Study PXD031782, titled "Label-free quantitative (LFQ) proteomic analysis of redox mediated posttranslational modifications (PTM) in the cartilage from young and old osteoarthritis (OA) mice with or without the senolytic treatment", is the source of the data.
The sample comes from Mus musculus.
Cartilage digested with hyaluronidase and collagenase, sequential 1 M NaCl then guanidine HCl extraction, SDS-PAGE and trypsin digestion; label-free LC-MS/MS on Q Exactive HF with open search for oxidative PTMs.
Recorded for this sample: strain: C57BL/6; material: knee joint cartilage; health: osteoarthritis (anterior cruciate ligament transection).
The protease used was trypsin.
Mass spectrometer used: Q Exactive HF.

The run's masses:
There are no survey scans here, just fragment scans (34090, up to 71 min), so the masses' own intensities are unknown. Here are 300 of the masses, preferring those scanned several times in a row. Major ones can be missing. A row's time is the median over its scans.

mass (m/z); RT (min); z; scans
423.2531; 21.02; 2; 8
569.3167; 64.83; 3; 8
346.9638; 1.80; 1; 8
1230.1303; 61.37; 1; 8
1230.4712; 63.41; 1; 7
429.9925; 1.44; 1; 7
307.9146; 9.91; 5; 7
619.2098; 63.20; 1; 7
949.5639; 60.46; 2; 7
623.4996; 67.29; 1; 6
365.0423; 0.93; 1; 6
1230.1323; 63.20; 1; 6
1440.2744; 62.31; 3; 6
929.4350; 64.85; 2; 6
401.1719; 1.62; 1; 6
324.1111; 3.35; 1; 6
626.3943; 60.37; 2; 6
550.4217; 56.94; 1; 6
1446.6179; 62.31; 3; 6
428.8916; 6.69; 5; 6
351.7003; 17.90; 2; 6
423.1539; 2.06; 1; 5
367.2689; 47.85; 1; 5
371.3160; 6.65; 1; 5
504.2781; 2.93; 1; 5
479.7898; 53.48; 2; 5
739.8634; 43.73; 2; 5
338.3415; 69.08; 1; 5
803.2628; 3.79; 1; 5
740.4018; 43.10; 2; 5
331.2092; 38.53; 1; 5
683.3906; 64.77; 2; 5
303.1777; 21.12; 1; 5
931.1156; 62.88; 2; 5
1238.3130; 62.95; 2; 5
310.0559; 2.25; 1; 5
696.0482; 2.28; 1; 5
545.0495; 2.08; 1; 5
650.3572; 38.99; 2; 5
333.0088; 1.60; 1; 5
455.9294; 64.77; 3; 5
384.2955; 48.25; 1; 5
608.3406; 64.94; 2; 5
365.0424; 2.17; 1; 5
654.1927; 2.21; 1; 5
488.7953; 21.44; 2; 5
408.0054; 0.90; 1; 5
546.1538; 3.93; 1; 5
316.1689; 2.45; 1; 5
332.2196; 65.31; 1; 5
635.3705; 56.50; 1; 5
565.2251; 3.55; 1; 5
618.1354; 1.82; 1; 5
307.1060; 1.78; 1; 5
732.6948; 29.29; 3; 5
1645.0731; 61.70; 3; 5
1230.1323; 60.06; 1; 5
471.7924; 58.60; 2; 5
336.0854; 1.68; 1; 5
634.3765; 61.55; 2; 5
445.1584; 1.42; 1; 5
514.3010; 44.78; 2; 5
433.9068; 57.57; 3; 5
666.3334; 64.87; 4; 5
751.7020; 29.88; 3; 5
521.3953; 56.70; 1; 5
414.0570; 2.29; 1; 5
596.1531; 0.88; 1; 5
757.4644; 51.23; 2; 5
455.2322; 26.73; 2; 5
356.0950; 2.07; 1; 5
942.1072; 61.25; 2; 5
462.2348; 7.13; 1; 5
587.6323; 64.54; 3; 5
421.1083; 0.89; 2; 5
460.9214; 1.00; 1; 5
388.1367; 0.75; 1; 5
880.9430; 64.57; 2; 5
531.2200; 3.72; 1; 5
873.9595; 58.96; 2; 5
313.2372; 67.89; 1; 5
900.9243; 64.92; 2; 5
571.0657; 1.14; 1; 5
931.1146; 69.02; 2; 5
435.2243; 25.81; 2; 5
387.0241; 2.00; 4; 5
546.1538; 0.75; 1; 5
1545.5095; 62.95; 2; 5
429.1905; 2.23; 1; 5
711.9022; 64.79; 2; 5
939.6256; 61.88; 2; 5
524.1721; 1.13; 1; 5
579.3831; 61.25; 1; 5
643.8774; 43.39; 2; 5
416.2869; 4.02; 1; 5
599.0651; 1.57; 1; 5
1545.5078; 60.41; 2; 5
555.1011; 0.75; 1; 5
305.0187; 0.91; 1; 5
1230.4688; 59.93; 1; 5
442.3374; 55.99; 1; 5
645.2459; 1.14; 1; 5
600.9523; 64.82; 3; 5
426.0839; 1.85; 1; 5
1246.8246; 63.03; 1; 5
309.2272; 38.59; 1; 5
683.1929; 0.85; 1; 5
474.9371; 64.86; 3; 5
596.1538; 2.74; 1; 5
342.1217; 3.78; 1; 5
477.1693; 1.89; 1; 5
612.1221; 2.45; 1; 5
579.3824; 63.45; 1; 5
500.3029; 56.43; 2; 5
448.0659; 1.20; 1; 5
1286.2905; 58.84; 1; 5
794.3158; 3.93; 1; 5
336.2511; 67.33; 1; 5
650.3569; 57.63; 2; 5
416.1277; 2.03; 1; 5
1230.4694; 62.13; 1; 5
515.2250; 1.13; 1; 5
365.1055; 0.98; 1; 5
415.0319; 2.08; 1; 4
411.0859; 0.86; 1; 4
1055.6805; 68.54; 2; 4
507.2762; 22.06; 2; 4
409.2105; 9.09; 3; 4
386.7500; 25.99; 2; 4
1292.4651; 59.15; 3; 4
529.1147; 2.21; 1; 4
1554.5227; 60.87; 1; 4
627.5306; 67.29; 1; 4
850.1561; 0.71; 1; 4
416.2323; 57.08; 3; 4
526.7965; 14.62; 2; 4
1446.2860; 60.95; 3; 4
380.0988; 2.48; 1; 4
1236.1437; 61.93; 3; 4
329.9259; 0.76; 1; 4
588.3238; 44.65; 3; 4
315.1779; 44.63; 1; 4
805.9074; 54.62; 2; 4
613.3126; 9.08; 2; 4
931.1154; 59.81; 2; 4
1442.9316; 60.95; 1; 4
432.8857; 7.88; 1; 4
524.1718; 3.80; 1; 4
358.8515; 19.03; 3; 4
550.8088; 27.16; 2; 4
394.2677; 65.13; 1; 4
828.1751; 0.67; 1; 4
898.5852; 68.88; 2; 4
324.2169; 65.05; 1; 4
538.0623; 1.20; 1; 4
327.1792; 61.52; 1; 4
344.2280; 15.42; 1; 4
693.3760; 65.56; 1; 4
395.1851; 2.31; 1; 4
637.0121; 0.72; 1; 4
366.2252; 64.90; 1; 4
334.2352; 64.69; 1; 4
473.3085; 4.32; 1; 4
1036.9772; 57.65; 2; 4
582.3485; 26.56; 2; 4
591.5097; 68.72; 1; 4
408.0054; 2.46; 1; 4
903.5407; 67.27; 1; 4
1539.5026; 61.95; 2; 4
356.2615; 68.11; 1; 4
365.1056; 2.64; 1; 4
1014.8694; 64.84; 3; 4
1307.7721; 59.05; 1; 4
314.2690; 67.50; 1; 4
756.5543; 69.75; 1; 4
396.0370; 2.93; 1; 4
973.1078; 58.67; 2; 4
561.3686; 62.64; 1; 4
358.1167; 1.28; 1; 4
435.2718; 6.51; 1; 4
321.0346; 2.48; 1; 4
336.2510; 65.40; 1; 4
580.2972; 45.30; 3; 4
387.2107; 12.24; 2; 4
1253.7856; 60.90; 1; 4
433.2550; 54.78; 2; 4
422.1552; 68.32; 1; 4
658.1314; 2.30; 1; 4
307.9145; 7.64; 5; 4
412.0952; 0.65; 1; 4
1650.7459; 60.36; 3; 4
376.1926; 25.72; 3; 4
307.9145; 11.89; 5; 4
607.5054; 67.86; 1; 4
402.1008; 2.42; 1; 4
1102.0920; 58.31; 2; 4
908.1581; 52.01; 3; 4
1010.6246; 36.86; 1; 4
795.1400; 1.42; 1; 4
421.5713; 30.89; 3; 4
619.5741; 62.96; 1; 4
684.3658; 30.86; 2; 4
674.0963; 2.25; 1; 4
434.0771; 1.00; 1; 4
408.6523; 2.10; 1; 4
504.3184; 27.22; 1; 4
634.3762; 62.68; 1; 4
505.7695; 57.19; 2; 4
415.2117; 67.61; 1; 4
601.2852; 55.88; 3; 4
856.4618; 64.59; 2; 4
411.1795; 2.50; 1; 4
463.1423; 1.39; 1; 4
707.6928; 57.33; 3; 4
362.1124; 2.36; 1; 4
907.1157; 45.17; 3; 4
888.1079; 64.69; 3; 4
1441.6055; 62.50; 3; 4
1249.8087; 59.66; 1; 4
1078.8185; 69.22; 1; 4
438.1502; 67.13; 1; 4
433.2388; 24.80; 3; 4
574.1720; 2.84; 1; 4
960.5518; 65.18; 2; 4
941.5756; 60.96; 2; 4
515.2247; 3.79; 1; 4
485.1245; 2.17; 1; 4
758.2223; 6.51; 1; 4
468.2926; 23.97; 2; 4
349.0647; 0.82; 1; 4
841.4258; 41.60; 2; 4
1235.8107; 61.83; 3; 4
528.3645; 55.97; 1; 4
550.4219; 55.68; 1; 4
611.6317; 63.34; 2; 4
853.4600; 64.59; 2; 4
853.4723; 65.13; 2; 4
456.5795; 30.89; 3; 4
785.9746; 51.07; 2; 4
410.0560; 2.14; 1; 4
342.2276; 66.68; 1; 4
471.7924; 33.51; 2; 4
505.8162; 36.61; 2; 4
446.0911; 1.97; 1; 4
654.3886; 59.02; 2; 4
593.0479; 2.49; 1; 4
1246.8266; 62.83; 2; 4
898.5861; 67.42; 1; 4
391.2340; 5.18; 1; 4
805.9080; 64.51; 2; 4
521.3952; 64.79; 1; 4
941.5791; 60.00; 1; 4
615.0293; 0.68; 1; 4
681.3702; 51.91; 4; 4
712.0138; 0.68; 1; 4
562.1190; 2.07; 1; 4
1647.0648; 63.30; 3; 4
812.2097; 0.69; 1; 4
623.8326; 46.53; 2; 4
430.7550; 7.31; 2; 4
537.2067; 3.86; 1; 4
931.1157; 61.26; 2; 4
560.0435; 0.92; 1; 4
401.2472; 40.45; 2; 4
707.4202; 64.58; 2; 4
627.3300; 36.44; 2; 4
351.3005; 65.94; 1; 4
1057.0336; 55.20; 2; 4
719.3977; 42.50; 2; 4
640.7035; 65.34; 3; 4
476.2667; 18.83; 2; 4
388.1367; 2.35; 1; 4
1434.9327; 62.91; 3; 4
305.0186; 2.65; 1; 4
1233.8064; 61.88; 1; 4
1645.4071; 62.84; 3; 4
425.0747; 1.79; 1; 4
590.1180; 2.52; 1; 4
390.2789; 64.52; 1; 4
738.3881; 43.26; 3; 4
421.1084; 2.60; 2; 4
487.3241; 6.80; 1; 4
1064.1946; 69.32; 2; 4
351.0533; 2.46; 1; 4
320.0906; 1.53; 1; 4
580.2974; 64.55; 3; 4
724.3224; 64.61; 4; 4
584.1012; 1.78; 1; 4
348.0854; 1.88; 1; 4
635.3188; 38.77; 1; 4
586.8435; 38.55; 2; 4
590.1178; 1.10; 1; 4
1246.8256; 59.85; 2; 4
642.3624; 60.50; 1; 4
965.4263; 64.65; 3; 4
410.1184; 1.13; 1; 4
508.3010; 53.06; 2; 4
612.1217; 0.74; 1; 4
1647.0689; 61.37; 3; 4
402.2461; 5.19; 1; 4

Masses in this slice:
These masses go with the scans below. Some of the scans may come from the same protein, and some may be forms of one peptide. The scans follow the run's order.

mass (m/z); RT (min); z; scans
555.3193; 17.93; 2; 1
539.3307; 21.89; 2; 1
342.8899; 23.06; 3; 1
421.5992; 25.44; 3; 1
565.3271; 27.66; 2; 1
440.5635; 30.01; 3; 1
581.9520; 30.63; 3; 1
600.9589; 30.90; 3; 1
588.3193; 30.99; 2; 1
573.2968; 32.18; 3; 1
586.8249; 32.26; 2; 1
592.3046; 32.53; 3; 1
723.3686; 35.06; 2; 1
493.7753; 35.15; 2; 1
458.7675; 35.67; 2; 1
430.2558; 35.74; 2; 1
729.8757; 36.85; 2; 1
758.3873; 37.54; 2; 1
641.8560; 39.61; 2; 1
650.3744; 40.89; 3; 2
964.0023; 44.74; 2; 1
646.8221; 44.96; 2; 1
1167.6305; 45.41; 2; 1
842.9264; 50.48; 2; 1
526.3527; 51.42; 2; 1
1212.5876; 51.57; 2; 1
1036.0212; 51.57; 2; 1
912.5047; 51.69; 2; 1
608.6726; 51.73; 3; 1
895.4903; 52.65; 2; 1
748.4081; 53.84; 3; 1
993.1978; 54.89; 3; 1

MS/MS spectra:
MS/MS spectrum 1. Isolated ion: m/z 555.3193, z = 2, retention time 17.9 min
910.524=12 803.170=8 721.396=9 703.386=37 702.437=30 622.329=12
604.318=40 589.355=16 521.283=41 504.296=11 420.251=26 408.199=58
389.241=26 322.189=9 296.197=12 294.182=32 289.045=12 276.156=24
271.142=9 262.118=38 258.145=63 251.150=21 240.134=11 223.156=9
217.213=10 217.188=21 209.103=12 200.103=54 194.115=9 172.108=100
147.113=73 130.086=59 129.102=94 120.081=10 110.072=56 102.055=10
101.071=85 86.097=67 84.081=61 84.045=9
Assigned peaks:
mz,ion
147.113,y_1 +K
276.156,y_2 +E
389.241,y_3 +I
589.355,y_5 +TV
702.437,y_6 +L
420.251,y_7++ +H
910.524,y_8 +A
200.103,b_2 +[+57.0215]-AA
271.142,b_3 +A
408.199,b_4 +H
521.283,b_5 +L
622.329,b_6 +T
721.396,b_7 +V
129.102,y_1-H2O
130.086,y_1-NH3
258.145,y_2-H2O
604.318,b_6-H2O
703.386,b_7-H2O
101.071,a_1
172.108,a_2
209.103,int AH
223.156,int HL-CO
251.150,int HL
322.189,int AHL
84.045,imm(E-H2O)
84.081,imm(K-NH3)
86.097,imm(L/I)
102.055,imm(E)
110.072,imm(H)
Best match: [+57.0215]-AAAHLTVIEK (more likely than not)

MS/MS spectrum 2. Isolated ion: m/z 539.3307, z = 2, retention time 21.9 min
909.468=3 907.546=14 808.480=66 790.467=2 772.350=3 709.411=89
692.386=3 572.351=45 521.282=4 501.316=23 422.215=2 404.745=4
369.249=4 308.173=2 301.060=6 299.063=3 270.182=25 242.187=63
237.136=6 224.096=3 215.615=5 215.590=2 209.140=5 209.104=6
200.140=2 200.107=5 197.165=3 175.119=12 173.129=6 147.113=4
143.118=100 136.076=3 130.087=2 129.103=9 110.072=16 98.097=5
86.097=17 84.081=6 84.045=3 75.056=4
Assigned peaks:
mz,ion
175.119,y_1 +R
501.316,y_5
572.351,y_6 +A
709.411,y_7 +H
808.480,y_8 +V
404.745,y_8++
907.546,y_9 +V
270.182,b_2 +[+57.0215]-IV
369.249,b_3 +V
790.467,b_8
692.386,y_7-NH3
143.118,a_1
242.187,a_2
209.104,int HA
209.140,int VH-CO
237.136,int VH
308.173,int VHA
86.097,imm(L/I)
110.072,imm(H)
Best match: [+57.0215]-IVVHAGGVIR (highly likely)

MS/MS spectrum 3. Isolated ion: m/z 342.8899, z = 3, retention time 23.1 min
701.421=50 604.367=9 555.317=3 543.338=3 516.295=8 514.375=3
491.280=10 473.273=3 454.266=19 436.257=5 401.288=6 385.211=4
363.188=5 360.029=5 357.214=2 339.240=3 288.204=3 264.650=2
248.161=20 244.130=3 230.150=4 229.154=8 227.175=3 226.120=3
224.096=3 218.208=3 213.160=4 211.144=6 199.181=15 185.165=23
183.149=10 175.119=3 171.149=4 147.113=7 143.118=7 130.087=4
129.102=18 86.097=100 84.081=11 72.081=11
Assigned peaks:
mz,ion
147.113,y_1 +K
248.161,y_2 +T
363.188,y_3 +D
491.280,y_4 +K
604.367,y_5 +L
701.421,y_6 +P
227.175,b_2 +II
129.102,y_1-H2O
130.087,y_1-NH3
230.150,y_2-H2O
473.273,y_4-H2O
199.181,a_2
183.149,int PL-CO
185.165,int IV-CO
211.144,int PL
213.160,int IV
244.130,int KD
339.240,int PLK
357.214,int LKD
454.266,int PLKD
555.317,int PLKDT
72.081,imm(V)
84.081,imm(K-NH3)
86.097,imm(L/I)
Best match: IIVPLKDTK (almost certain)

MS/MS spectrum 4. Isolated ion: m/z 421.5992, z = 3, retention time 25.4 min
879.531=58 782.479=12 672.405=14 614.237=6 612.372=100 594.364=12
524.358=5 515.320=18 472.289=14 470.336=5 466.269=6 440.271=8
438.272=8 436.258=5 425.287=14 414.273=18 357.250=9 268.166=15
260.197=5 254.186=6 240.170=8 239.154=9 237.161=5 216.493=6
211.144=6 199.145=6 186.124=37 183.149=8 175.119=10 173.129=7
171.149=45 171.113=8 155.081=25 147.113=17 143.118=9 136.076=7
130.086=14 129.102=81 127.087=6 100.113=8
Assigned peaks:
mz,ion
147.113,y_1 +K
260.197,y_2 +I
357.250,y_3 +P
414.273,y_4 +G
515.320,y_5 +T
612.372,y_6 +P
782.479,y_8 +GI
879.531,y_9 +P
440.271,y_9++
199.145,b_2 +VV
129.102,y_1-H2O
130.086,y_1-NH3
594.364,y_6-H2O
171.149,a_2
127.087,int PG-CO
143.118,int GI-CO
155.081,int PG
171.113,int GI
183.149,int IP-CO
186.124,int GK
211.144,int IP
268.166,int PGI
466.269,int PGIPT
Best match: VVGKPGIPTGPIK (almost certain)

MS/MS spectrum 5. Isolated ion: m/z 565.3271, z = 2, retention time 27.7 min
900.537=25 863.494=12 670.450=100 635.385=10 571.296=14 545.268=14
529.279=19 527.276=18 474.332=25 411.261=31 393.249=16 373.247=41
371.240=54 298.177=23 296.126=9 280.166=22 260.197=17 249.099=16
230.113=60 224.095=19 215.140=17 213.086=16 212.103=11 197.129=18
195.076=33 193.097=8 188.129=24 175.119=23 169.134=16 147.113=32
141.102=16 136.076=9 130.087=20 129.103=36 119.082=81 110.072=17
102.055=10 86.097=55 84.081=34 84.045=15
Assigned peaks:
mz,ion
147.113,y_1 +K
260.197,y_2 +I
474.332,y_4 +TL
670.450,y_6 +PV
900.537,y_8 +TE
230.113,b_2 +TQ
129.103,y_1-H2O
130.087,y_1-NH3
212.103,b_2-H2O
213.086,b_2-NH3
280.166,int PVT-H2O
298.177,int PVT
411.261,int PVTL
84.045,imm(E-H2O)
84.081,imm(K-NH3)
86.097,imm(L/I)
102.055,imm(E)
Best match: TQTEPVTLIK (almost certain)

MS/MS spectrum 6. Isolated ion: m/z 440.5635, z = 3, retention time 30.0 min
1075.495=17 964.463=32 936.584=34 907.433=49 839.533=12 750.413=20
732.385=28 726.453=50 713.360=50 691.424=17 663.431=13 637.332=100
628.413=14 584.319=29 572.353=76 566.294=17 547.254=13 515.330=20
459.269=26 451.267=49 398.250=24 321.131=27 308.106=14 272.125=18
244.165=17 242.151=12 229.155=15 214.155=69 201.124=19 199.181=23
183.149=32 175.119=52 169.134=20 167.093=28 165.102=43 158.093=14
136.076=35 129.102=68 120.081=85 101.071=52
Assigned peaks:
mz,ion
175.119,y_1 +R
584.319,y_4 +YVF
713.360,y_5 +E
907.433,y_6 +H[+57.0215]
964.463,y_7 +G
547.254,y_8++ +E
158.093,y_1-NH3
1075.495,y_8-H2O
199.181,a_2
120.081,imm(F)
136.076,imm(Y)
Best match: LLEGH[+57.0215]EYVFR (more likely than not)

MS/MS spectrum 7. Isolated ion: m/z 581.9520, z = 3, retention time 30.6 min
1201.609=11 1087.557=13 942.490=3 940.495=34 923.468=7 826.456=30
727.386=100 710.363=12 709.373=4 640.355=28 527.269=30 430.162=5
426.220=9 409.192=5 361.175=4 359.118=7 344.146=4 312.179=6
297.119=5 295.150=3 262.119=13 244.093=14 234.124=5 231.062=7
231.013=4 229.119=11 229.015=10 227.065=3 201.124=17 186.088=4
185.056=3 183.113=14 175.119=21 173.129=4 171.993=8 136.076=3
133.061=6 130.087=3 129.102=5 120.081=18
Assigned peaks:
mz,ion
175.119,y_1 +R
312.179,y_2 +H
426.220,y_3 +N
527.269,y_4 +T
640.355,y_5 +L
727.386,y_6 +S
826.456,y_7 +V
940.495,y_8 +N
1087.557,y_9 +F
1201.609,y_10 +N
229.119,b_2 +LD
344.146,b_3 +D
295.150,y_2-NH3
409.192,y_3-NH3
709.373,y_6-H2O
710.363,y_6-NH3
923.468,y_8-NH3
201.124,a_2
186.088,int AN
231.062,int DD
234.124,int NF-CO
244.093,int DQ
262.119,int NF
359.118,int DDQ
120.081,imm(F)
Best match: LDDQANFNVSLTNHR (almost certain)

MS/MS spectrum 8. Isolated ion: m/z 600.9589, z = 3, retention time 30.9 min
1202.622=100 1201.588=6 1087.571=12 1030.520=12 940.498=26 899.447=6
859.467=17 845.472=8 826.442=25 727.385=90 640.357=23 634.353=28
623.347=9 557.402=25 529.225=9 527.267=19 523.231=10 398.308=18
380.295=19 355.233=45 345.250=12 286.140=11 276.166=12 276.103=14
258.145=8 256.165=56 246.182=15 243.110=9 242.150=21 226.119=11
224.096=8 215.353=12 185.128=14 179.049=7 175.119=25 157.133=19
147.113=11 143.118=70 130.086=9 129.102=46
Relative to scan 7, the neutral mass is about 57.02 Da heavier. Shared peaks include that scan's y_1, y_4, y_5, y_6, y_7, y_8 and y_9. Shifted by that mass: that scan's b_2 to 286.140.
Assigned peaks:
mz,ion
175.119,y_1 +R
527.267,y_4 +TNH
640.357,y_5 +L
727.385,y_6 +S
826.442,y_7 +V
940.498,y_8 +N
1087.571,y_9 +F
286.140,b_2 +[+57.0215]-LD
529.225,b_4 +DQ
143.118,a_1
258.145,a_2
Best match: [+57.0215]-LDDQANFNVSLTNHR (more likely than not)

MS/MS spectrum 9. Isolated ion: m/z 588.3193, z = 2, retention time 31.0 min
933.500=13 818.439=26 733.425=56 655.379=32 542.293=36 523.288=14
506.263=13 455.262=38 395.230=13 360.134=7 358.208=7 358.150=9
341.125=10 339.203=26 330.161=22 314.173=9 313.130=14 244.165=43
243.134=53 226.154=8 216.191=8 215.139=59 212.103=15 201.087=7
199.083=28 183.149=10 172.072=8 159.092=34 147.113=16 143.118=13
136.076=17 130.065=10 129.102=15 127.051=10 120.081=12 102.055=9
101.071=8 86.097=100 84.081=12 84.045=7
Assigned peaks:
mz,ion
147.113,y_1 +K
395.230,y_3 +FT
523.288,y_4 +Q
733.425,y_6 +PI
933.500,y_8 +AE
243.134,b_2 +IE
314.173,b_3 +A
129.102,y_1-H2O
506.263,y_4-NH3
358.208,y_6-H2O++
215.139,a_2
201.087,int EA
339.203,int PIQ
84.045,imm(E-H2O)
84.081,imm(K-NH3)
86.097,imm(L/I)
101.071,imm(Q)
102.055,imm(E)
120.081,imm(F)
Best match: IEAEPIQFTK (almost certain)

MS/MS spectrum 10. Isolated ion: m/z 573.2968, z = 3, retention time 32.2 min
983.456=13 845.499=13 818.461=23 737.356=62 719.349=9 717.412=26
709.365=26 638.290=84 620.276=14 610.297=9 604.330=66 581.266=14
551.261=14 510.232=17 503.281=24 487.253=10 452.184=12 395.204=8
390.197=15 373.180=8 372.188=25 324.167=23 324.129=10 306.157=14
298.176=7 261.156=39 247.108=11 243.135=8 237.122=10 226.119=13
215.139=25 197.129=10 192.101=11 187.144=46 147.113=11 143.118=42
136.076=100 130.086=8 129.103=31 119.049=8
Assigned peaks:
mz,ion
147.113,y_1 +K
261.156,y_2 +N
390.197,y_3 +E
503.281,y_4 +L
604.330,y_5 +T
717.412,y_6 +I
818.461,y_7 +T
324.167,b_3 +SVH
395.204,b_4 +A
510.232,b_5 +D
581.266,b_6 +A
638.290,b_7 +G
737.356,b_8 +V
129.103,y_1-H2O
130.086,y_1-NH3
372.188,y_3-H2O
306.157,b_3-H2O
620.276,b_7-H2O
719.349,b_8-H2O
983.456,b_10-H2O
610.297,a_7
709.365,a_8
187.144,int TI-CO
197.129,int TI-H2O
215.139,int TI
243.135,int LE
324.129,int HAD
136.076,imm(Y)
Best match: SVHADAGVYTITLENK (almost certain)

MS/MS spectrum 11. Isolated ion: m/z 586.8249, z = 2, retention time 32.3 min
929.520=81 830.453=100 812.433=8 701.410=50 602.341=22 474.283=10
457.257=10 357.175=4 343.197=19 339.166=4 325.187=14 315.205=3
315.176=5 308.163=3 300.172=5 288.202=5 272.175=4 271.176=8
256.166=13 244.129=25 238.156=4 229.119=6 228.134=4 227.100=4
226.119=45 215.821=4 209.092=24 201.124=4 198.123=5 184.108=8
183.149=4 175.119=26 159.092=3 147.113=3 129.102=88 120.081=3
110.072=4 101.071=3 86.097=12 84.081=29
Assigned peaks:
mz,ion
175.119,y_1 +R
288.202,y_2 +L
474.283,y_3 +W
602.341,y_4 +Q
701.410,y_5 +V
830.453,y_6 +E
929.520,y_7 +V
244.129,b_2 +DK
343.197,b_3 +V
271.176,y_2-NH3
457.257,y_3-NH3
226.119,b_2-H2O
227.100,b_2-NH3
325.187,b_3-H2O
315.205,a_3
201.124,int VE-CO
228.134,int VQ
229.119,int VE
272.175,int WL-CO
300.172,int WL
339.166,int EVQ-H2O
357.175,int EVQ
84.081,imm(K-NH3)
86.097,imm(L/I)
101.071,imm(Q)
159.092,imm(W)
Best match: DKVEVQWLR (almost certain)

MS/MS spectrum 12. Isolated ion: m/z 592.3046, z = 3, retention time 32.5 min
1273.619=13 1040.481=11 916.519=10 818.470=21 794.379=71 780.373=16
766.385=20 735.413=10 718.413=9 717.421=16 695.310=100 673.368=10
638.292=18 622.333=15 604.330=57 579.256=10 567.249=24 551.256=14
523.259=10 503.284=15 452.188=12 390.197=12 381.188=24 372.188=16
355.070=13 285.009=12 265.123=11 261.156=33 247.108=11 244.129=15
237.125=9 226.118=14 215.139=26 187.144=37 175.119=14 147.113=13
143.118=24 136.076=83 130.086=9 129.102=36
Against scan 10, the neutral mass is about 57.02 Da heavier. Shared peaks include scan 10's y_1, y_2, y_3, y_4, y_5, y_6 and y_7. Moved by the same mass: scan 10's b_3 to 381.188, b_5 to 567.249, b_6 to 638.292, b_7 to 695.310, b_8 to 794.379.
Assigned peaks:
mz,ion
147.113,y_1 +K
261.156,y_2 +N
390.197,y_3 +E
503.284,y_4 +L
604.330,y_5 +T
717.421,y_6 +I
818.470,y_7 +T
766.385,y_14++
244.129,b_2 +[+57.0215]-SV
381.188,b_3 +H
567.249,b_5 +AD
638.292,b_6 +A
695.310,b_7 +G
794.379,b_8 +V
129.102,y_1-H2O
130.086,y_1-NH3
372.188,y_3-H2O
226.118,b_2-H2O
1040.481,b_10-H2O
187.144,int TI-CO
215.139,int TI
136.076,imm(Y)
Best match: [+57.0215]-SVHADAGVYTITLENK (more likely than not)

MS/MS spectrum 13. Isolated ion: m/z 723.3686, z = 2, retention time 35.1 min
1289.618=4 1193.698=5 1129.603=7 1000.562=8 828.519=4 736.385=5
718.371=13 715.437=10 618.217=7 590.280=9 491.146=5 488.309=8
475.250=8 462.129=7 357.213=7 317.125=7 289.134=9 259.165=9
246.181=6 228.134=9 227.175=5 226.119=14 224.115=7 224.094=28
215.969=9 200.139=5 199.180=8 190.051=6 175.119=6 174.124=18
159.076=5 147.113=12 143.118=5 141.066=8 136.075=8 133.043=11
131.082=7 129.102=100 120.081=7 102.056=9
Assigned peaks:
mz,ion
147.113,y_1 +K
246.181,y_2 +V
488.309,y_4 +LE
715.437,y_6 +VQ
828.519,y_7 +I
1000.562,y_9 +GD
1129.603,y_10 +E
1289.618,y_11 +C[+57.0215]
317.125,b_2 +[+57.0215]-VC[+57.0215]
618.217,b_5 +EGD
357.213,y_3-H2O
129.102,a_1
289.134,a_2
200.139,int VQ-CO
228.134,int VQ
462.129,int C[+57.0215]EGD
102.056,imm(E)
133.043,imm(C(cam))
Best match: [+57.0215]-VC[+57.0215]EGDIVQLEVK (highly likely)

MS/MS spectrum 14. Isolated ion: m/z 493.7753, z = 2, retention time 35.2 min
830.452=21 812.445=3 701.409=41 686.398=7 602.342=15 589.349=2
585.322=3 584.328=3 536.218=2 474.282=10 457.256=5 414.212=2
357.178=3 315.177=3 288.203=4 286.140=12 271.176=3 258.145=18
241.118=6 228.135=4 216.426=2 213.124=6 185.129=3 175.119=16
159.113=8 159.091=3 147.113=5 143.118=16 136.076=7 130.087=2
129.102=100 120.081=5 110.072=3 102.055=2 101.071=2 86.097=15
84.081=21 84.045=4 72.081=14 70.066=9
Against scan 11, this peptide measures about 186.10 Da lighter. Recurring here: that scan's y_1, y_2, y_3, y_4, y_5 and y_6.
Assigned peaks:
mz,ion
175.119,y_1 +R
288.203,y_2 +L
474.282,y_3 +W
602.342,y_4 +Q
701.409,y_5 +V
830.452,y_6 +E
286.140,b_2 +[+57.0215]-VE
271.176,y_2-NH3
457.256,y_3-NH3
584.328,y_4-H2O
129.102,a_1
258.145,a_2
228.135,int VQ
357.178,int EVQ
414.212,int VQW
72.081,imm(V)
84.045,imm(E-H2O)
86.097,imm(L/I)
101.071,imm(Q)
102.055,imm(E)
159.091,imm(W)
Best match: [+57.0215]-VEVQWLR (highly likely)

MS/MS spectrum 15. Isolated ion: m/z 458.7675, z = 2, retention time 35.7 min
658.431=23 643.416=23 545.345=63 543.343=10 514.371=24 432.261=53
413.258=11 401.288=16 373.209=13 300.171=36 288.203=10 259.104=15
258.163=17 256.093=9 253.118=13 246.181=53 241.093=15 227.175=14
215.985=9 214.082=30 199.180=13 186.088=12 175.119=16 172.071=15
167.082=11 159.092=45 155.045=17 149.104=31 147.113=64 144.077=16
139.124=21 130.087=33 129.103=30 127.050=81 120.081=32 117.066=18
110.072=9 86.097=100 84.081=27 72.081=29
Assigned peaks:
mz,ion
147.113,y_1 +K
246.181,y_2 +V
432.261,y_3 +W
545.345,y_4 +L
658.431,y_5 +L
172.071,b_1 +[+57.0215]-N
259.104,b_2 +S
129.103,y_1-H2O
130.087,y_1-NH3
241.093,b_2-H2O
144.077,a_1
199.180,int LL-CO
227.175,int LL
300.171,int LW
413.258,int LLW
72.081,imm(V)
84.081,imm(K-NH3)
86.097,imm(L/I)
159.092,imm(W)
Best match: [+57.0215]-NSLLWVK (about even); alternatively [+57.0215]-NSILWVK (about even)
The I/L forms fit the peaks equally well.

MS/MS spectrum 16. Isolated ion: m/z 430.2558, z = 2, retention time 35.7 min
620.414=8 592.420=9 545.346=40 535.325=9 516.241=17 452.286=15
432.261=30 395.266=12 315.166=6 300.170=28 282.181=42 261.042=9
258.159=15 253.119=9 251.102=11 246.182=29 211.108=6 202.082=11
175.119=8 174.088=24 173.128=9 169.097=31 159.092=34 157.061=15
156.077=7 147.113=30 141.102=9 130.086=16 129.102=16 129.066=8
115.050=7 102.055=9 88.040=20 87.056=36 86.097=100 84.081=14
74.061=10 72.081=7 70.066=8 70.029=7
Assigned peaks:
mz,ion
147.113,y_1 +K
246.182,y_2 +V
432.261,y_3 +W
545.346,y_4 +L
202.082,b_2 +NS
315.166,b_3 +L
129.102,y_1-H2O
130.086,y_1-NH3
87.056,a_1
174.088,a_2
300.170,int LW
72.081,imm(V)
84.081,imm(K-NH3)
86.097,imm(L/I)
159.092,imm(W)
Best match: NSLLWVK (about even); alternatively NSILWVK (about even)
The I/L forms fit the peaks equally well.

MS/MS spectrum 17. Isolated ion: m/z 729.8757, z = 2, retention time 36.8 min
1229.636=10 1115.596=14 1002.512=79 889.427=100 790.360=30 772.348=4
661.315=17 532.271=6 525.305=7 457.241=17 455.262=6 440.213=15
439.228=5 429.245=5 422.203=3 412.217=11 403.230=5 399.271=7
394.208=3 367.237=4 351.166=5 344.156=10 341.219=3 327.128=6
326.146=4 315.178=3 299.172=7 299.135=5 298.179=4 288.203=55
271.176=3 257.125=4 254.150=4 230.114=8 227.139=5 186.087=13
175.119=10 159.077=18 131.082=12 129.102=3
Assigned peaks:
mz,ion
175.119,y_1 +R
288.203,y_2 +L
403.230,y_3 +D
532.271,y_4 +E
661.315,y_5 +E
790.360,y_6 +E
889.427,y_7 +V
1002.512,y_8 +I
1115.596,y_9 +L
1229.636,y_10 +N
159.077,b_2 +SA
230.114,b_3 +A
344.156,b_4 +N
457.241,b_5 +L
271.176,y_2-NH3
772.348,y_6-H2O
326.146,b_4-H2O
327.128,b_4-NH3
439.228,b_5-H2O
440.213,b_5-NH3
131.082,a_2
429.245,a_5
186.087,int AN
257.125,int AAN
299.172,int ANL
341.219,int NLI
Best match: SAANLIVEEEDLR (almost certain)

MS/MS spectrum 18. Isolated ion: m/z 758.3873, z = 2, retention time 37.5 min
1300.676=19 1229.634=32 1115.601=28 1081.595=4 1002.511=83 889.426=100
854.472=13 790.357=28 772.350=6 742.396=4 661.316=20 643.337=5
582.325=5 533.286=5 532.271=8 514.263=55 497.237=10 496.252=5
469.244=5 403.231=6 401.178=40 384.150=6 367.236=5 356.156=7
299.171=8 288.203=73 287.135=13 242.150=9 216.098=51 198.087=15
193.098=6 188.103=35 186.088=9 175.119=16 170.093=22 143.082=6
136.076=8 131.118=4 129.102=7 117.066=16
Compared with scan 17, the neutral mass is about 57.02 Da heavier. The peaks in common include scan 17's y_3, y_4, y_5, y_6, y_7, y_8, y_9 and y_10. Moved by the same mass: scan 17's b_2 to 216.098, b_3 to 287.135, b_4 to 401.178, b_5 to 514.263.
Assigned peaks:
mz,ion
175.119,y_1 +R
288.203,y_2 +L
403.231,y_3 +D
532.271,y_4 +E
661.316,y_5 +E
790.357,y_6 +E
889.426,y_7 +V
1002.511,y_8 +I
1115.601,y_9 +L
1229.634,y_10 +N
1300.676,y_11 +A
216.098,b_2 +[+57.0215]-SA
287.135,b_3 +A
401.178,b_4 +N
514.263,b_5 +L
772.350,y_6-H2O
198.087,b_2-H2O
384.150,b_4-NH3
496.252,b_5-H2O
497.237,b_5-NH3
117.066,a_1
188.103,a_2
143.082,int AA
186.088,int AN
299.171,int ANL
Best match: [+57.0215]-SAANLIVEEEDLR (more likely than not)

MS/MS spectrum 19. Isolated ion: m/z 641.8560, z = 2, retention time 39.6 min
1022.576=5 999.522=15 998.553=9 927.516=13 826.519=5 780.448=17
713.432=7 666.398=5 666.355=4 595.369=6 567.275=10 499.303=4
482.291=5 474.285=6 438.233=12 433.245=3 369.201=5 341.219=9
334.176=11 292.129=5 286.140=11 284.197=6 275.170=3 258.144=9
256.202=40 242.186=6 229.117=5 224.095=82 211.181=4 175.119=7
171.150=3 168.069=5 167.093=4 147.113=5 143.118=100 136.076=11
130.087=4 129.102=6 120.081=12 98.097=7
Assigned peaks:
mz,ion
147.113,y_1 +K
275.170,y_2 +Q
438.233,y_3 +Y
567.275,y_4 +E
666.355,y_5 +V
999.522,y_8 +GYI
284.197,b_2 +[+57.0215]-IL
341.219,b_3 +G
129.102,y_1-H2O
130.087,y_1-NH3
258.144,y_2-NH3
143.118,a_1
256.202,a_2
229.117,int VE
292.129,int YQ
334.176,int LGY
433.245,int GYIV
136.076,imm(Y)
Best match: [+57.0215]-ILGYIVEYQK (more likely than not)

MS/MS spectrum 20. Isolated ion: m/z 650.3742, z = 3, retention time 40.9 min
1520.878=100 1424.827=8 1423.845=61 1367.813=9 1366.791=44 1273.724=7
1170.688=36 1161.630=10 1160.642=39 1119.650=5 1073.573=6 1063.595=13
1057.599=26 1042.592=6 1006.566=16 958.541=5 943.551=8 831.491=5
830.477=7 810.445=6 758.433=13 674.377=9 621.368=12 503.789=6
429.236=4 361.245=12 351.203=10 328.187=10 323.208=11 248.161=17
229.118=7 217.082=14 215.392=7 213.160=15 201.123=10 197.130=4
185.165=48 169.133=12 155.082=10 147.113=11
Assigned peaks:
mz,ion
147.113,y_1 +K
248.161,y_2 +T
361.245,y_3 +I
674.377,y_6 +PTD
830.477,y_7 +R
943.551,y_8 +L
1057.599,y_9 +N
1170.688,y_10 +L
1366.791,y_12 +PV
1423.845,y_13 +G
1520.878,y_14 +P
213.160,b_2 +VL
328.187,b_3 +D
429.236,b_4 +T
1006.566,b_10
1119.650,b_11 +L
185.165,a_2
155.082,int PG
169.133,int PV-CO
197.130,int PV
201.123,int LD-CO
217.082,int DT
229.118,int LD
351.203,int PGPV
Best match: VLDTPGPVLNLRPTDITK (almost certain)

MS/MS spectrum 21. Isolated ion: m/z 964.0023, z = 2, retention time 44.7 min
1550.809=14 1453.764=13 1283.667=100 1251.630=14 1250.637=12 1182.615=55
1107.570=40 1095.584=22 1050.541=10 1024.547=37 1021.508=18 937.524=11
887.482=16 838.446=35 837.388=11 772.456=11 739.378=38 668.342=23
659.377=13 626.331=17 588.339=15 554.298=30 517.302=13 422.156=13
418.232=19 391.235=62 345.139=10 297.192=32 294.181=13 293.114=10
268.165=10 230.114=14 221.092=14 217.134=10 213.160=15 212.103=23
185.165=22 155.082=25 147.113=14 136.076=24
Assigned peaks:
mz,ion
147.113,y_1 +K
294.181,y_2 +F
391.235,y_3 +P
554.298,y_4 +Y
668.342,y_5 +N
739.378,y_6 +A
838.446,y_7 +V
1024.547,y_9 +SV
1095.584,y_10 +A
1182.615,y_11 +S
1283.667,y_12 +T
1453.764,y_14 +GI
221.092,b_2 +YG
626.331,b_7-H2O
155.082,int GP
212.103,int GPG
268.165,int PGI
136.076,imm(Y)
Best match: YGVGPGITSASVVANYPFK (almost certain)

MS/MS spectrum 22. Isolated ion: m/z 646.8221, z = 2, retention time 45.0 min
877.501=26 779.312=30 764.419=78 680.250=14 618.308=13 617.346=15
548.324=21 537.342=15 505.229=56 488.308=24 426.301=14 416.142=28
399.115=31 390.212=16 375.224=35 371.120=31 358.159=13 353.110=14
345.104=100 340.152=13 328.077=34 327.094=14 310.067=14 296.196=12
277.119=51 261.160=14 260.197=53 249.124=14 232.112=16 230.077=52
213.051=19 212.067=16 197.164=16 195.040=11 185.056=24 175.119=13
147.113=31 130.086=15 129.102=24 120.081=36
Assigned peaks:
mz,ion
147.113,y_1 +K
260.197,y_2 +I
375.224,y_3 +D
488.308,y_4 +I
617.346,y_5 +E
764.419,y_6 +F
877.501,y_7 +I
230.077,b_2 +DN
345.104,b_3 +D
416.142,b_4 +A
129.102,y_1-H2O
130.086,y_1-NH3
212.067,b_2-H2O
213.051,b_2-NH3
327.094,b_3-H2O
328.077,b_3-NH3
399.115,b_4-NH3
249.124,int FE-CO
261.160,int IF
277.119,int FE
340.152,int EID-H2O
358.159,int EID
505.229,int FEID
120.081,imm(F)
Best match: DNDAIFEIDIK (almost certain)

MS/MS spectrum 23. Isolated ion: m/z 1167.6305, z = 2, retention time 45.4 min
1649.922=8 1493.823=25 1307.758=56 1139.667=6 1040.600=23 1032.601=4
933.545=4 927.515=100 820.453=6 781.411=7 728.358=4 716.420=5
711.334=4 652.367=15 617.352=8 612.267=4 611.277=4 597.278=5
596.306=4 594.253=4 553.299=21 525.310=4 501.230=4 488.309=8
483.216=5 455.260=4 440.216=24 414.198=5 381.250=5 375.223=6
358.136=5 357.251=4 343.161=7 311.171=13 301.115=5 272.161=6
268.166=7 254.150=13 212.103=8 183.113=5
Assigned peaks:
mz,ion
375.223,y_3 +VEK
488.309,y_4 +I
617.352,y_5 +E
716.420,y_6 +V
927.515,y_8 +PN
1040.600,y_9 +I
1139.667,y_10 +V
1307.758,y_12 +PA
1493.823,y_14 +GE
1649.922,y_16 +GV
272.161,b_3 +ISA
183.113,b_2-H2O
254.150,b_3-H2O
596.306,b_6-H2O
212.103,int PN
268.166,int PAV
301.115,int NDA
311.171,int PNV
343.161,int IND
358.136,int NDAG
381.250,int PAVI
414.198,int AIND
440.216,int PNVE
553.299,int PNVEI
652.367,int PNVEIV
Best match: ISAINDAGVGEPAVIPNVEIVEK (almost certain)

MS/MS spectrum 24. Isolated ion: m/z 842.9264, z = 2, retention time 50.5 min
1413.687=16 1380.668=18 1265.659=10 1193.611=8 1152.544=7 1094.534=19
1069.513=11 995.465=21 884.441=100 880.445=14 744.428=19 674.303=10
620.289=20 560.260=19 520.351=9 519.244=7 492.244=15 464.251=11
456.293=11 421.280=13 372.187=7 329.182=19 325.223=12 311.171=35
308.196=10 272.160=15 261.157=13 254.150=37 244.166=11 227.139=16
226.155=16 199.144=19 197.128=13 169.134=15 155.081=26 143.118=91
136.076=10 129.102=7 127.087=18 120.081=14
Assigned peaks:
mz,ion
261.157,y_2 +NK
519.244,y_4 +EE
620.289,y_5 +T
880.445,y_7 +FL
995.465,y_8 +D
1094.534,y_9 +V
1193.611,y_10 +V
1413.687,y_12 +GY
272.160,b_2 +[+57.0215]-IT
329.182,b_3 +G
492.244,b_4 +Y
129.102,y_1-H2O
372.187,y_3-H2O
254.150,b_2-H2O
311.171,b_3-H2O
143.118,a_1
244.166,a_2
464.251,a_4
199.144,int VV
120.081,imm(F)
136.076,imm(Y)
Best match: [+57.0215]-ITGYVVDFLTEENK (more likely than not)

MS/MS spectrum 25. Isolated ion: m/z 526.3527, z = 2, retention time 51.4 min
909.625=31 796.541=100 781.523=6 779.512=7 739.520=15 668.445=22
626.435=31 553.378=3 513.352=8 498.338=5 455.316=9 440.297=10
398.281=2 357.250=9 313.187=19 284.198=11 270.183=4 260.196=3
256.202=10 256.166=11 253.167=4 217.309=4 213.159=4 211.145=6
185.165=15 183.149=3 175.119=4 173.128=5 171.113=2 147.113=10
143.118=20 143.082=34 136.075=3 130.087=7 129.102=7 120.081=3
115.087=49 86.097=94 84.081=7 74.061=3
Assigned peaks:
mz,ion
147.113,y_1 +K
260.196,y_2 +L
357.250,y_3 +P
513.352,y_4 +R
626.435,y_5 +L
739.520,y_6 +L
796.541,y_7 +G
909.625,y_8 +I
455.316,y_8++
143.082,b_1 +[+43.0058]-V
256.166,b_2 +I
313.187,b_3 +G
129.102,y_1-H2O
130.087,y_1-NH3
779.512,y_7-NH3
115.087,a_1
143.118,int IG-CO
171.113,int IG
183.149,int PL-CO
211.145,int PL
284.198,int IGL
440.297,int GLLR
84.081,imm(K-NH3)
86.097,imm(L/I)
Best match: [+43.0058]-VIGLLRPLK (highly likely)

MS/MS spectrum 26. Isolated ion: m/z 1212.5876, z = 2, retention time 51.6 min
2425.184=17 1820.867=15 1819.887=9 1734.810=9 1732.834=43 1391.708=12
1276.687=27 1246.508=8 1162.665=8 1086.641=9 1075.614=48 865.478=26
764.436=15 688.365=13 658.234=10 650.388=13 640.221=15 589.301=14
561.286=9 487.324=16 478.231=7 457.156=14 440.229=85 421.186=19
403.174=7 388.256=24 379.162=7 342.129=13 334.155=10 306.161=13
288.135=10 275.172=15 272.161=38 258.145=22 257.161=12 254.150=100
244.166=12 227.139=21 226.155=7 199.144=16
Assigned peaks:
mz,ion
275.172,y_2 +QK
388.256,y_3 +I
487.324,y_4 +V
650.388,y_5 +Y
764.436,y_6 +N
865.478,y_7 +T
1075.614,y_9 +PI
1276.687,y_12 +GGS
1391.708,y_13 +D
1732.834,y_16 +PED
1819.887,y_17 +S
272.161,b_2 +[+57.0215]-LT
257.161,y_2-H2O
258.145,y_2-NH3
254.150,b_2-H2O
440.229,b_3-H2O
244.166,a_2
288.135,int TW
306.161,int WF-CO
334.155,int WF
342.129,int PED
379.162,int TNY
403.174,int WFS-H2O
421.186,int WFS
457.156,int PEDD
478.231,int TNYV
589.301,int PITNY
688.365,int PITNYV
Best match: [+57.0215]-LTWFSPEDDGGSPITNYVIQK (more likely than not)

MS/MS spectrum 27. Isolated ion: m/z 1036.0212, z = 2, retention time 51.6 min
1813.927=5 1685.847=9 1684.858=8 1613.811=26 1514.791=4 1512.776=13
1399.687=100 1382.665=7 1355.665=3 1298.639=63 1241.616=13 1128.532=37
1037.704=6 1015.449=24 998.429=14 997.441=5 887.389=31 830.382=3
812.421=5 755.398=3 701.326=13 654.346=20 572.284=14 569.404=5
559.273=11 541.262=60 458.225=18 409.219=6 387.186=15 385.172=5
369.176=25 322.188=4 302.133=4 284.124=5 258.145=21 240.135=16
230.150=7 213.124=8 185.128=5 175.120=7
Assigned peaks:
mz,ion
175.120,y_1 +R
322.188,y_2 +F
409.219,y_3 +S
572.284,y_4 +Y
701.326,y_5 +E
887.389,y_7 +GE
1015.449,y_8 +Q
1128.532,y_9 +I
1241.616,y_10 +L
1298.639,y_11 +G
1399.687,y_12 +T
1512.776,y_13 +I
1613.811,y_14 +T
1684.858,y_15 +A
258.145,b_2 +[+57.0215]-VT
387.186,b_3 +E
458.225,b_4 +A
559.273,b_5 +T
997.441,y_8-H2O
998.429,y_8-NH3
1382.665,y_12-NH3
240.135,b_2-H2O
369.176,b_3-H2O
541.262,b_5-H2O
654.346,b_6-H2O
755.398,b_7-H2O
812.421,b_8-H2O
230.150,a_2
284.124,int TEA-H2O
302.133,int TEA
1685.847,y_15 M+1
Best match: [+57.0215]-VTEATITGLIQGEEYSFR (more likely than not)

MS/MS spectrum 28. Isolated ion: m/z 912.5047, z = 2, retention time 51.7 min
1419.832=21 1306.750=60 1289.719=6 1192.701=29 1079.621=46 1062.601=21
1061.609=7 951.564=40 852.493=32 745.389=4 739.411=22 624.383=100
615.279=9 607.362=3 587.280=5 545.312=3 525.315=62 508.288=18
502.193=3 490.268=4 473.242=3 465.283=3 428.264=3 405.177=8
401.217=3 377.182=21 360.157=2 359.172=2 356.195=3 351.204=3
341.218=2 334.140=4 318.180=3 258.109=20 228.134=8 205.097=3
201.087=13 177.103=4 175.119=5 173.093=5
Assigned peaks:
mz,ion
175.119,y_1 +R
428.264,y_4 +GPV
525.315,y_5 +P
624.383,y_6 +V
739.411,y_7 +D
852.493,y_8 +I
951.564,y_9 +V
1079.621,y_10 +Q
1192.701,y_11 +L
1306.750,y_12 +N
1419.832,y_13 +I
201.087,b_2 +AE
258.109,b_3 +G
405.177,b_4 +F
745.389,b_7 +INL
508.288,y_5-NH3
607.362,y_6-NH3
1061.609,y_10-H2O
1062.601,y_10-NH3
1289.719,y_12-NH3
615.279,b_6-NH3
173.093,a_2
377.182,a_4
177.103,int GF-CO
205.097,int GF
228.134,int IN
318.180,int GFI
334.140,int EGF
341.218,int INL
351.204,int VPGP
356.195,int NLQ
Best match: AEGFINLQVIDVPGPVR (almost certain)

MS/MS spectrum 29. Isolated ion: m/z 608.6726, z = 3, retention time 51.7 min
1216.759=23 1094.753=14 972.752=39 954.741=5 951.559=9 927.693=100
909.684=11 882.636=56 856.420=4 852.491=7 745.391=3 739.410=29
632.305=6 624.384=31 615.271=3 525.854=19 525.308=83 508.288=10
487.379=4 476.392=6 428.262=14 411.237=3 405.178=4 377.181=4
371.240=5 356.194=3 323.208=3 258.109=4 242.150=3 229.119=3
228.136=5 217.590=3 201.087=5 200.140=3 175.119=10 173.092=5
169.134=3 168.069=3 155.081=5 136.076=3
Same neutral mass as scan 28, in a different charge state and at about the same time. Shared peaks include that scan's b_4, b_7, y_1, y_4, y_6, y_7, y_8 and y_9.
Assigned peaks:
mz,ion
175.119,y_1 +R
371.240,y_3 +PV
428.262,y_4 +G
624.384,y_6 +VP
739.410,y_7 +D
852.491,y_8 +I
951.559,y_9 +V
201.087,b_2 +AE
258.109,b_3 +G
405.178,b_4 +F
632.305,b_6 +IN
745.391,b_7 +L
411.237,y_4-NH3
508.288,y_5-NH3
856.420,b_8-NH3
173.092,a_2
377.181,a_4
155.081,int PG
200.140,int IN-CO
228.136,int IN
229.119,int ID
242.150,int LQ
356.194,int NLQ
Best match: AEGFINLQVIDVPGPVR (almost certain)

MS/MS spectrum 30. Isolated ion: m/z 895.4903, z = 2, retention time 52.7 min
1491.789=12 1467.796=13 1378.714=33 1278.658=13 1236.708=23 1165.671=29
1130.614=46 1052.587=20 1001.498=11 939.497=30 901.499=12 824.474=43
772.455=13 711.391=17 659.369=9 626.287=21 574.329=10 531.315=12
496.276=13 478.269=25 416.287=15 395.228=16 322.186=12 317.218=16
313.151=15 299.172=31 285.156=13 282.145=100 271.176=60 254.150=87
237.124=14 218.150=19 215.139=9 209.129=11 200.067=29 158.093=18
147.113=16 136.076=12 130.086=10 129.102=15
Assigned peaks: nothing assigned
Best match: no peptide assigned

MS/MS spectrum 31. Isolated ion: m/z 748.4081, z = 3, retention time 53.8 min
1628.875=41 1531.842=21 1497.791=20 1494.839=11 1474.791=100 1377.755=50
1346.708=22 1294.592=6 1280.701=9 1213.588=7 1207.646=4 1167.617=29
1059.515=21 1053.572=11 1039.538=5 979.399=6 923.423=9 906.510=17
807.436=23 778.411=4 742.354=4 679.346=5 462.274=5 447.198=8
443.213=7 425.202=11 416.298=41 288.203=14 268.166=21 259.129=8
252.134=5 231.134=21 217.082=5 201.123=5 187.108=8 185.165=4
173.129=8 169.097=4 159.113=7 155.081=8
Assigned peaks:
mz,ion
416.298,y_3 +IRK
807.436,y_6 +FED
906.510,y_7 +V
1053.572,y_8 +F
1167.617,y_9 +N
1280.701,y_10 +I
1377.755,y_11 +P
1531.842,y_13 +GP
1628.875,y_14 +P
187.108,b_2 +VS
169.097,b_2-H2O
268.166,b_3-H2O
159.113,a_2
155.081,int PG
217.082,int DT
252.134,int PGP
462.274,int PGPPI
Best match: VSVLDTPGPPINFVFEDIRK (almost certain)

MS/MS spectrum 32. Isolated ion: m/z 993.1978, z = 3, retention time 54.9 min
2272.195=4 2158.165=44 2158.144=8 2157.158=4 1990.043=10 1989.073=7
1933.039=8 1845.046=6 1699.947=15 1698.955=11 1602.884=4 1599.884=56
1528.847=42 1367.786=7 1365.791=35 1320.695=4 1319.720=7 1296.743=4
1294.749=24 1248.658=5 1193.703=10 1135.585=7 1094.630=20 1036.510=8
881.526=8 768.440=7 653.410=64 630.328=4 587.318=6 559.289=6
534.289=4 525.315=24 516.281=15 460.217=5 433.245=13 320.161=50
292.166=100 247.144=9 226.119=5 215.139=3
Assigned peaks:
mz,ion
525.315,y_5
653.410,y_6 +K
768.440,y_7 +D
881.526,y_8 +L
1094.630,y_10 +NV
1193.703,y_11 +V
1294.749,y_12 +T
1365.791,y_13 +A
1528.847,y_14 +Y
1599.884,y_15 +A
1698.955,y_16 +V
1933.039,y_18 +SF
2158.165,y_21 +PAG
2272.195,y_22 +N
320.161,b_2 +[+57.0215]-YV
433.245,b_3 +I
534.289,b_4 +T
516.281,b_4-H2O
587.318,b_5-H2O
292.166,a_2
215.139,int IT
226.119,int PAG
247.144,int FV
460.217,int PAGSF
559.289,int PAGSFV
1699.947,y_16 M+1
Best match: [+57.0215]-YVITATNPAGSFVAYATVNVLDKPGPVR (more likely than not)

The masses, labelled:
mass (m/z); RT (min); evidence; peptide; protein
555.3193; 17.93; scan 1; [+57.0215]-AAAHLTVIEK (uncertain); Ttn, if the peptide is right
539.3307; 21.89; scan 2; [+57.0215]-IVVHAGGVIR; Ttn
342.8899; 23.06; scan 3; IIVPLKDTK; Ttn
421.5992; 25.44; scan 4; VVGKPGIPTGPIK; Ttn
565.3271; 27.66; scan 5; TQTEPVTLIK; Ttn
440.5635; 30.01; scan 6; LLEGH[+57.0215]EYVFR (uncertain); Ttn, if the peptide is right
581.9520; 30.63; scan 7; LDDQANFNVSLTNHR; Ttn
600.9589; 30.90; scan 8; [+57.0215]-LDDQANFNVSLTNHR (uncertain); Ttn, if the peptide is right
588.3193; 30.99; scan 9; IEAEPIQFTK; Ttn
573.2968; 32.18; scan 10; SVHADAGVYTITLENK; Ttn
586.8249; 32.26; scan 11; DKVEVQWLR; Ttn
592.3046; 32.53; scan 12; [+57.0215]-SVHADAGVYTITLENK (uncertain); Ttn, if the peptide is right
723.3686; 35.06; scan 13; [+57.0215]-VC[+57.0215]EGDIVQLEVK; Ttn
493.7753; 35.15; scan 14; [+57.0215]-VEVQWLR; Ttn
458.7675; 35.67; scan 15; [+57.0215]-NSLLWVK (I or L uncertain); Ttn (or a close relative)
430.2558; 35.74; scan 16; NSLLWVK (I or L uncertain); Ttn (or a close relative)
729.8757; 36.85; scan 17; SAANLIVEEEDLR; Ttn
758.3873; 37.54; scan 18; [+57.0215]-SAANLIVEEEDLR (uncertain); Ttn, if the peptide is right
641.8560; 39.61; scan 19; [+57.0215]-ILGYIVEYQK (uncertain); Ttn, if the peptide is right
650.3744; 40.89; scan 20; VLDTPGPVLNLRPTDITK; Ttn
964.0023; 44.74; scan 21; YGVGPGITSASVVANYPFK; Ttn
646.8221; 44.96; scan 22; DNDAIFEIDIK; Ttn
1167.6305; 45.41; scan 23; ISAINDAGVGEPAVIPNVEIVEK; Ttn
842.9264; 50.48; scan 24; [+57.0215]-ITGYVVDFLTEENK (uncertain); Ttn, if the peptide is right
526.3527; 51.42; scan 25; [+43.0058]-VIGLLRPLK; Ttn
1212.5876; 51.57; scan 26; [+57.0215]-LTWFSPEDDGGSPITNYVIQK (uncertain); Ttn, if the peptide is right
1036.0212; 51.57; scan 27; [+57.0215]-VTEATITGLIQGEEYSFR (uncertain); Ttn, if the peptide is right
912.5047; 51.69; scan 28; AEGFINLQVIDVPGPVR; Ttn
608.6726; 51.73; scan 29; AEGFINLQVIDVPGPVR; Ttn
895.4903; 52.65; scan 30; not assigned; -
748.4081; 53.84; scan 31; VSVLDTPGPPINFVFEDIRK; Ttn
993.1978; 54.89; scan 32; [+57.0215]-YVITATNPAGSFVAYATVNVLDKPGPVR (uncertain); Ttn, if the peptide is right

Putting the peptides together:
- Scans 2, 3, 4, 5, 7, 9, 10, 11, 13, 14, 15, 16, 17, 20, 21, 22, 23, 25, 28, 29 and 31: 19 peptides of Titin (Ttn, A2ASS6). These scans cover residues 2373-2384, 9539-9548, 9558-9568, 9717-9726, 13984-13992, 14431-14439, 14492-14506, 14512-14524, 14727-14735, 14867-14883, 16238-16253, 16585-16604, 18323-18332, 20923-20929, 21861-21873, 22537-22559, 22653-22670 and 23028-23046 of its 35213 residues. 1 of the peptides could also come from a close relative. Scans 1, 6, 8, 12, 18, 19, 24, 26, 27 and 32 may belong here too.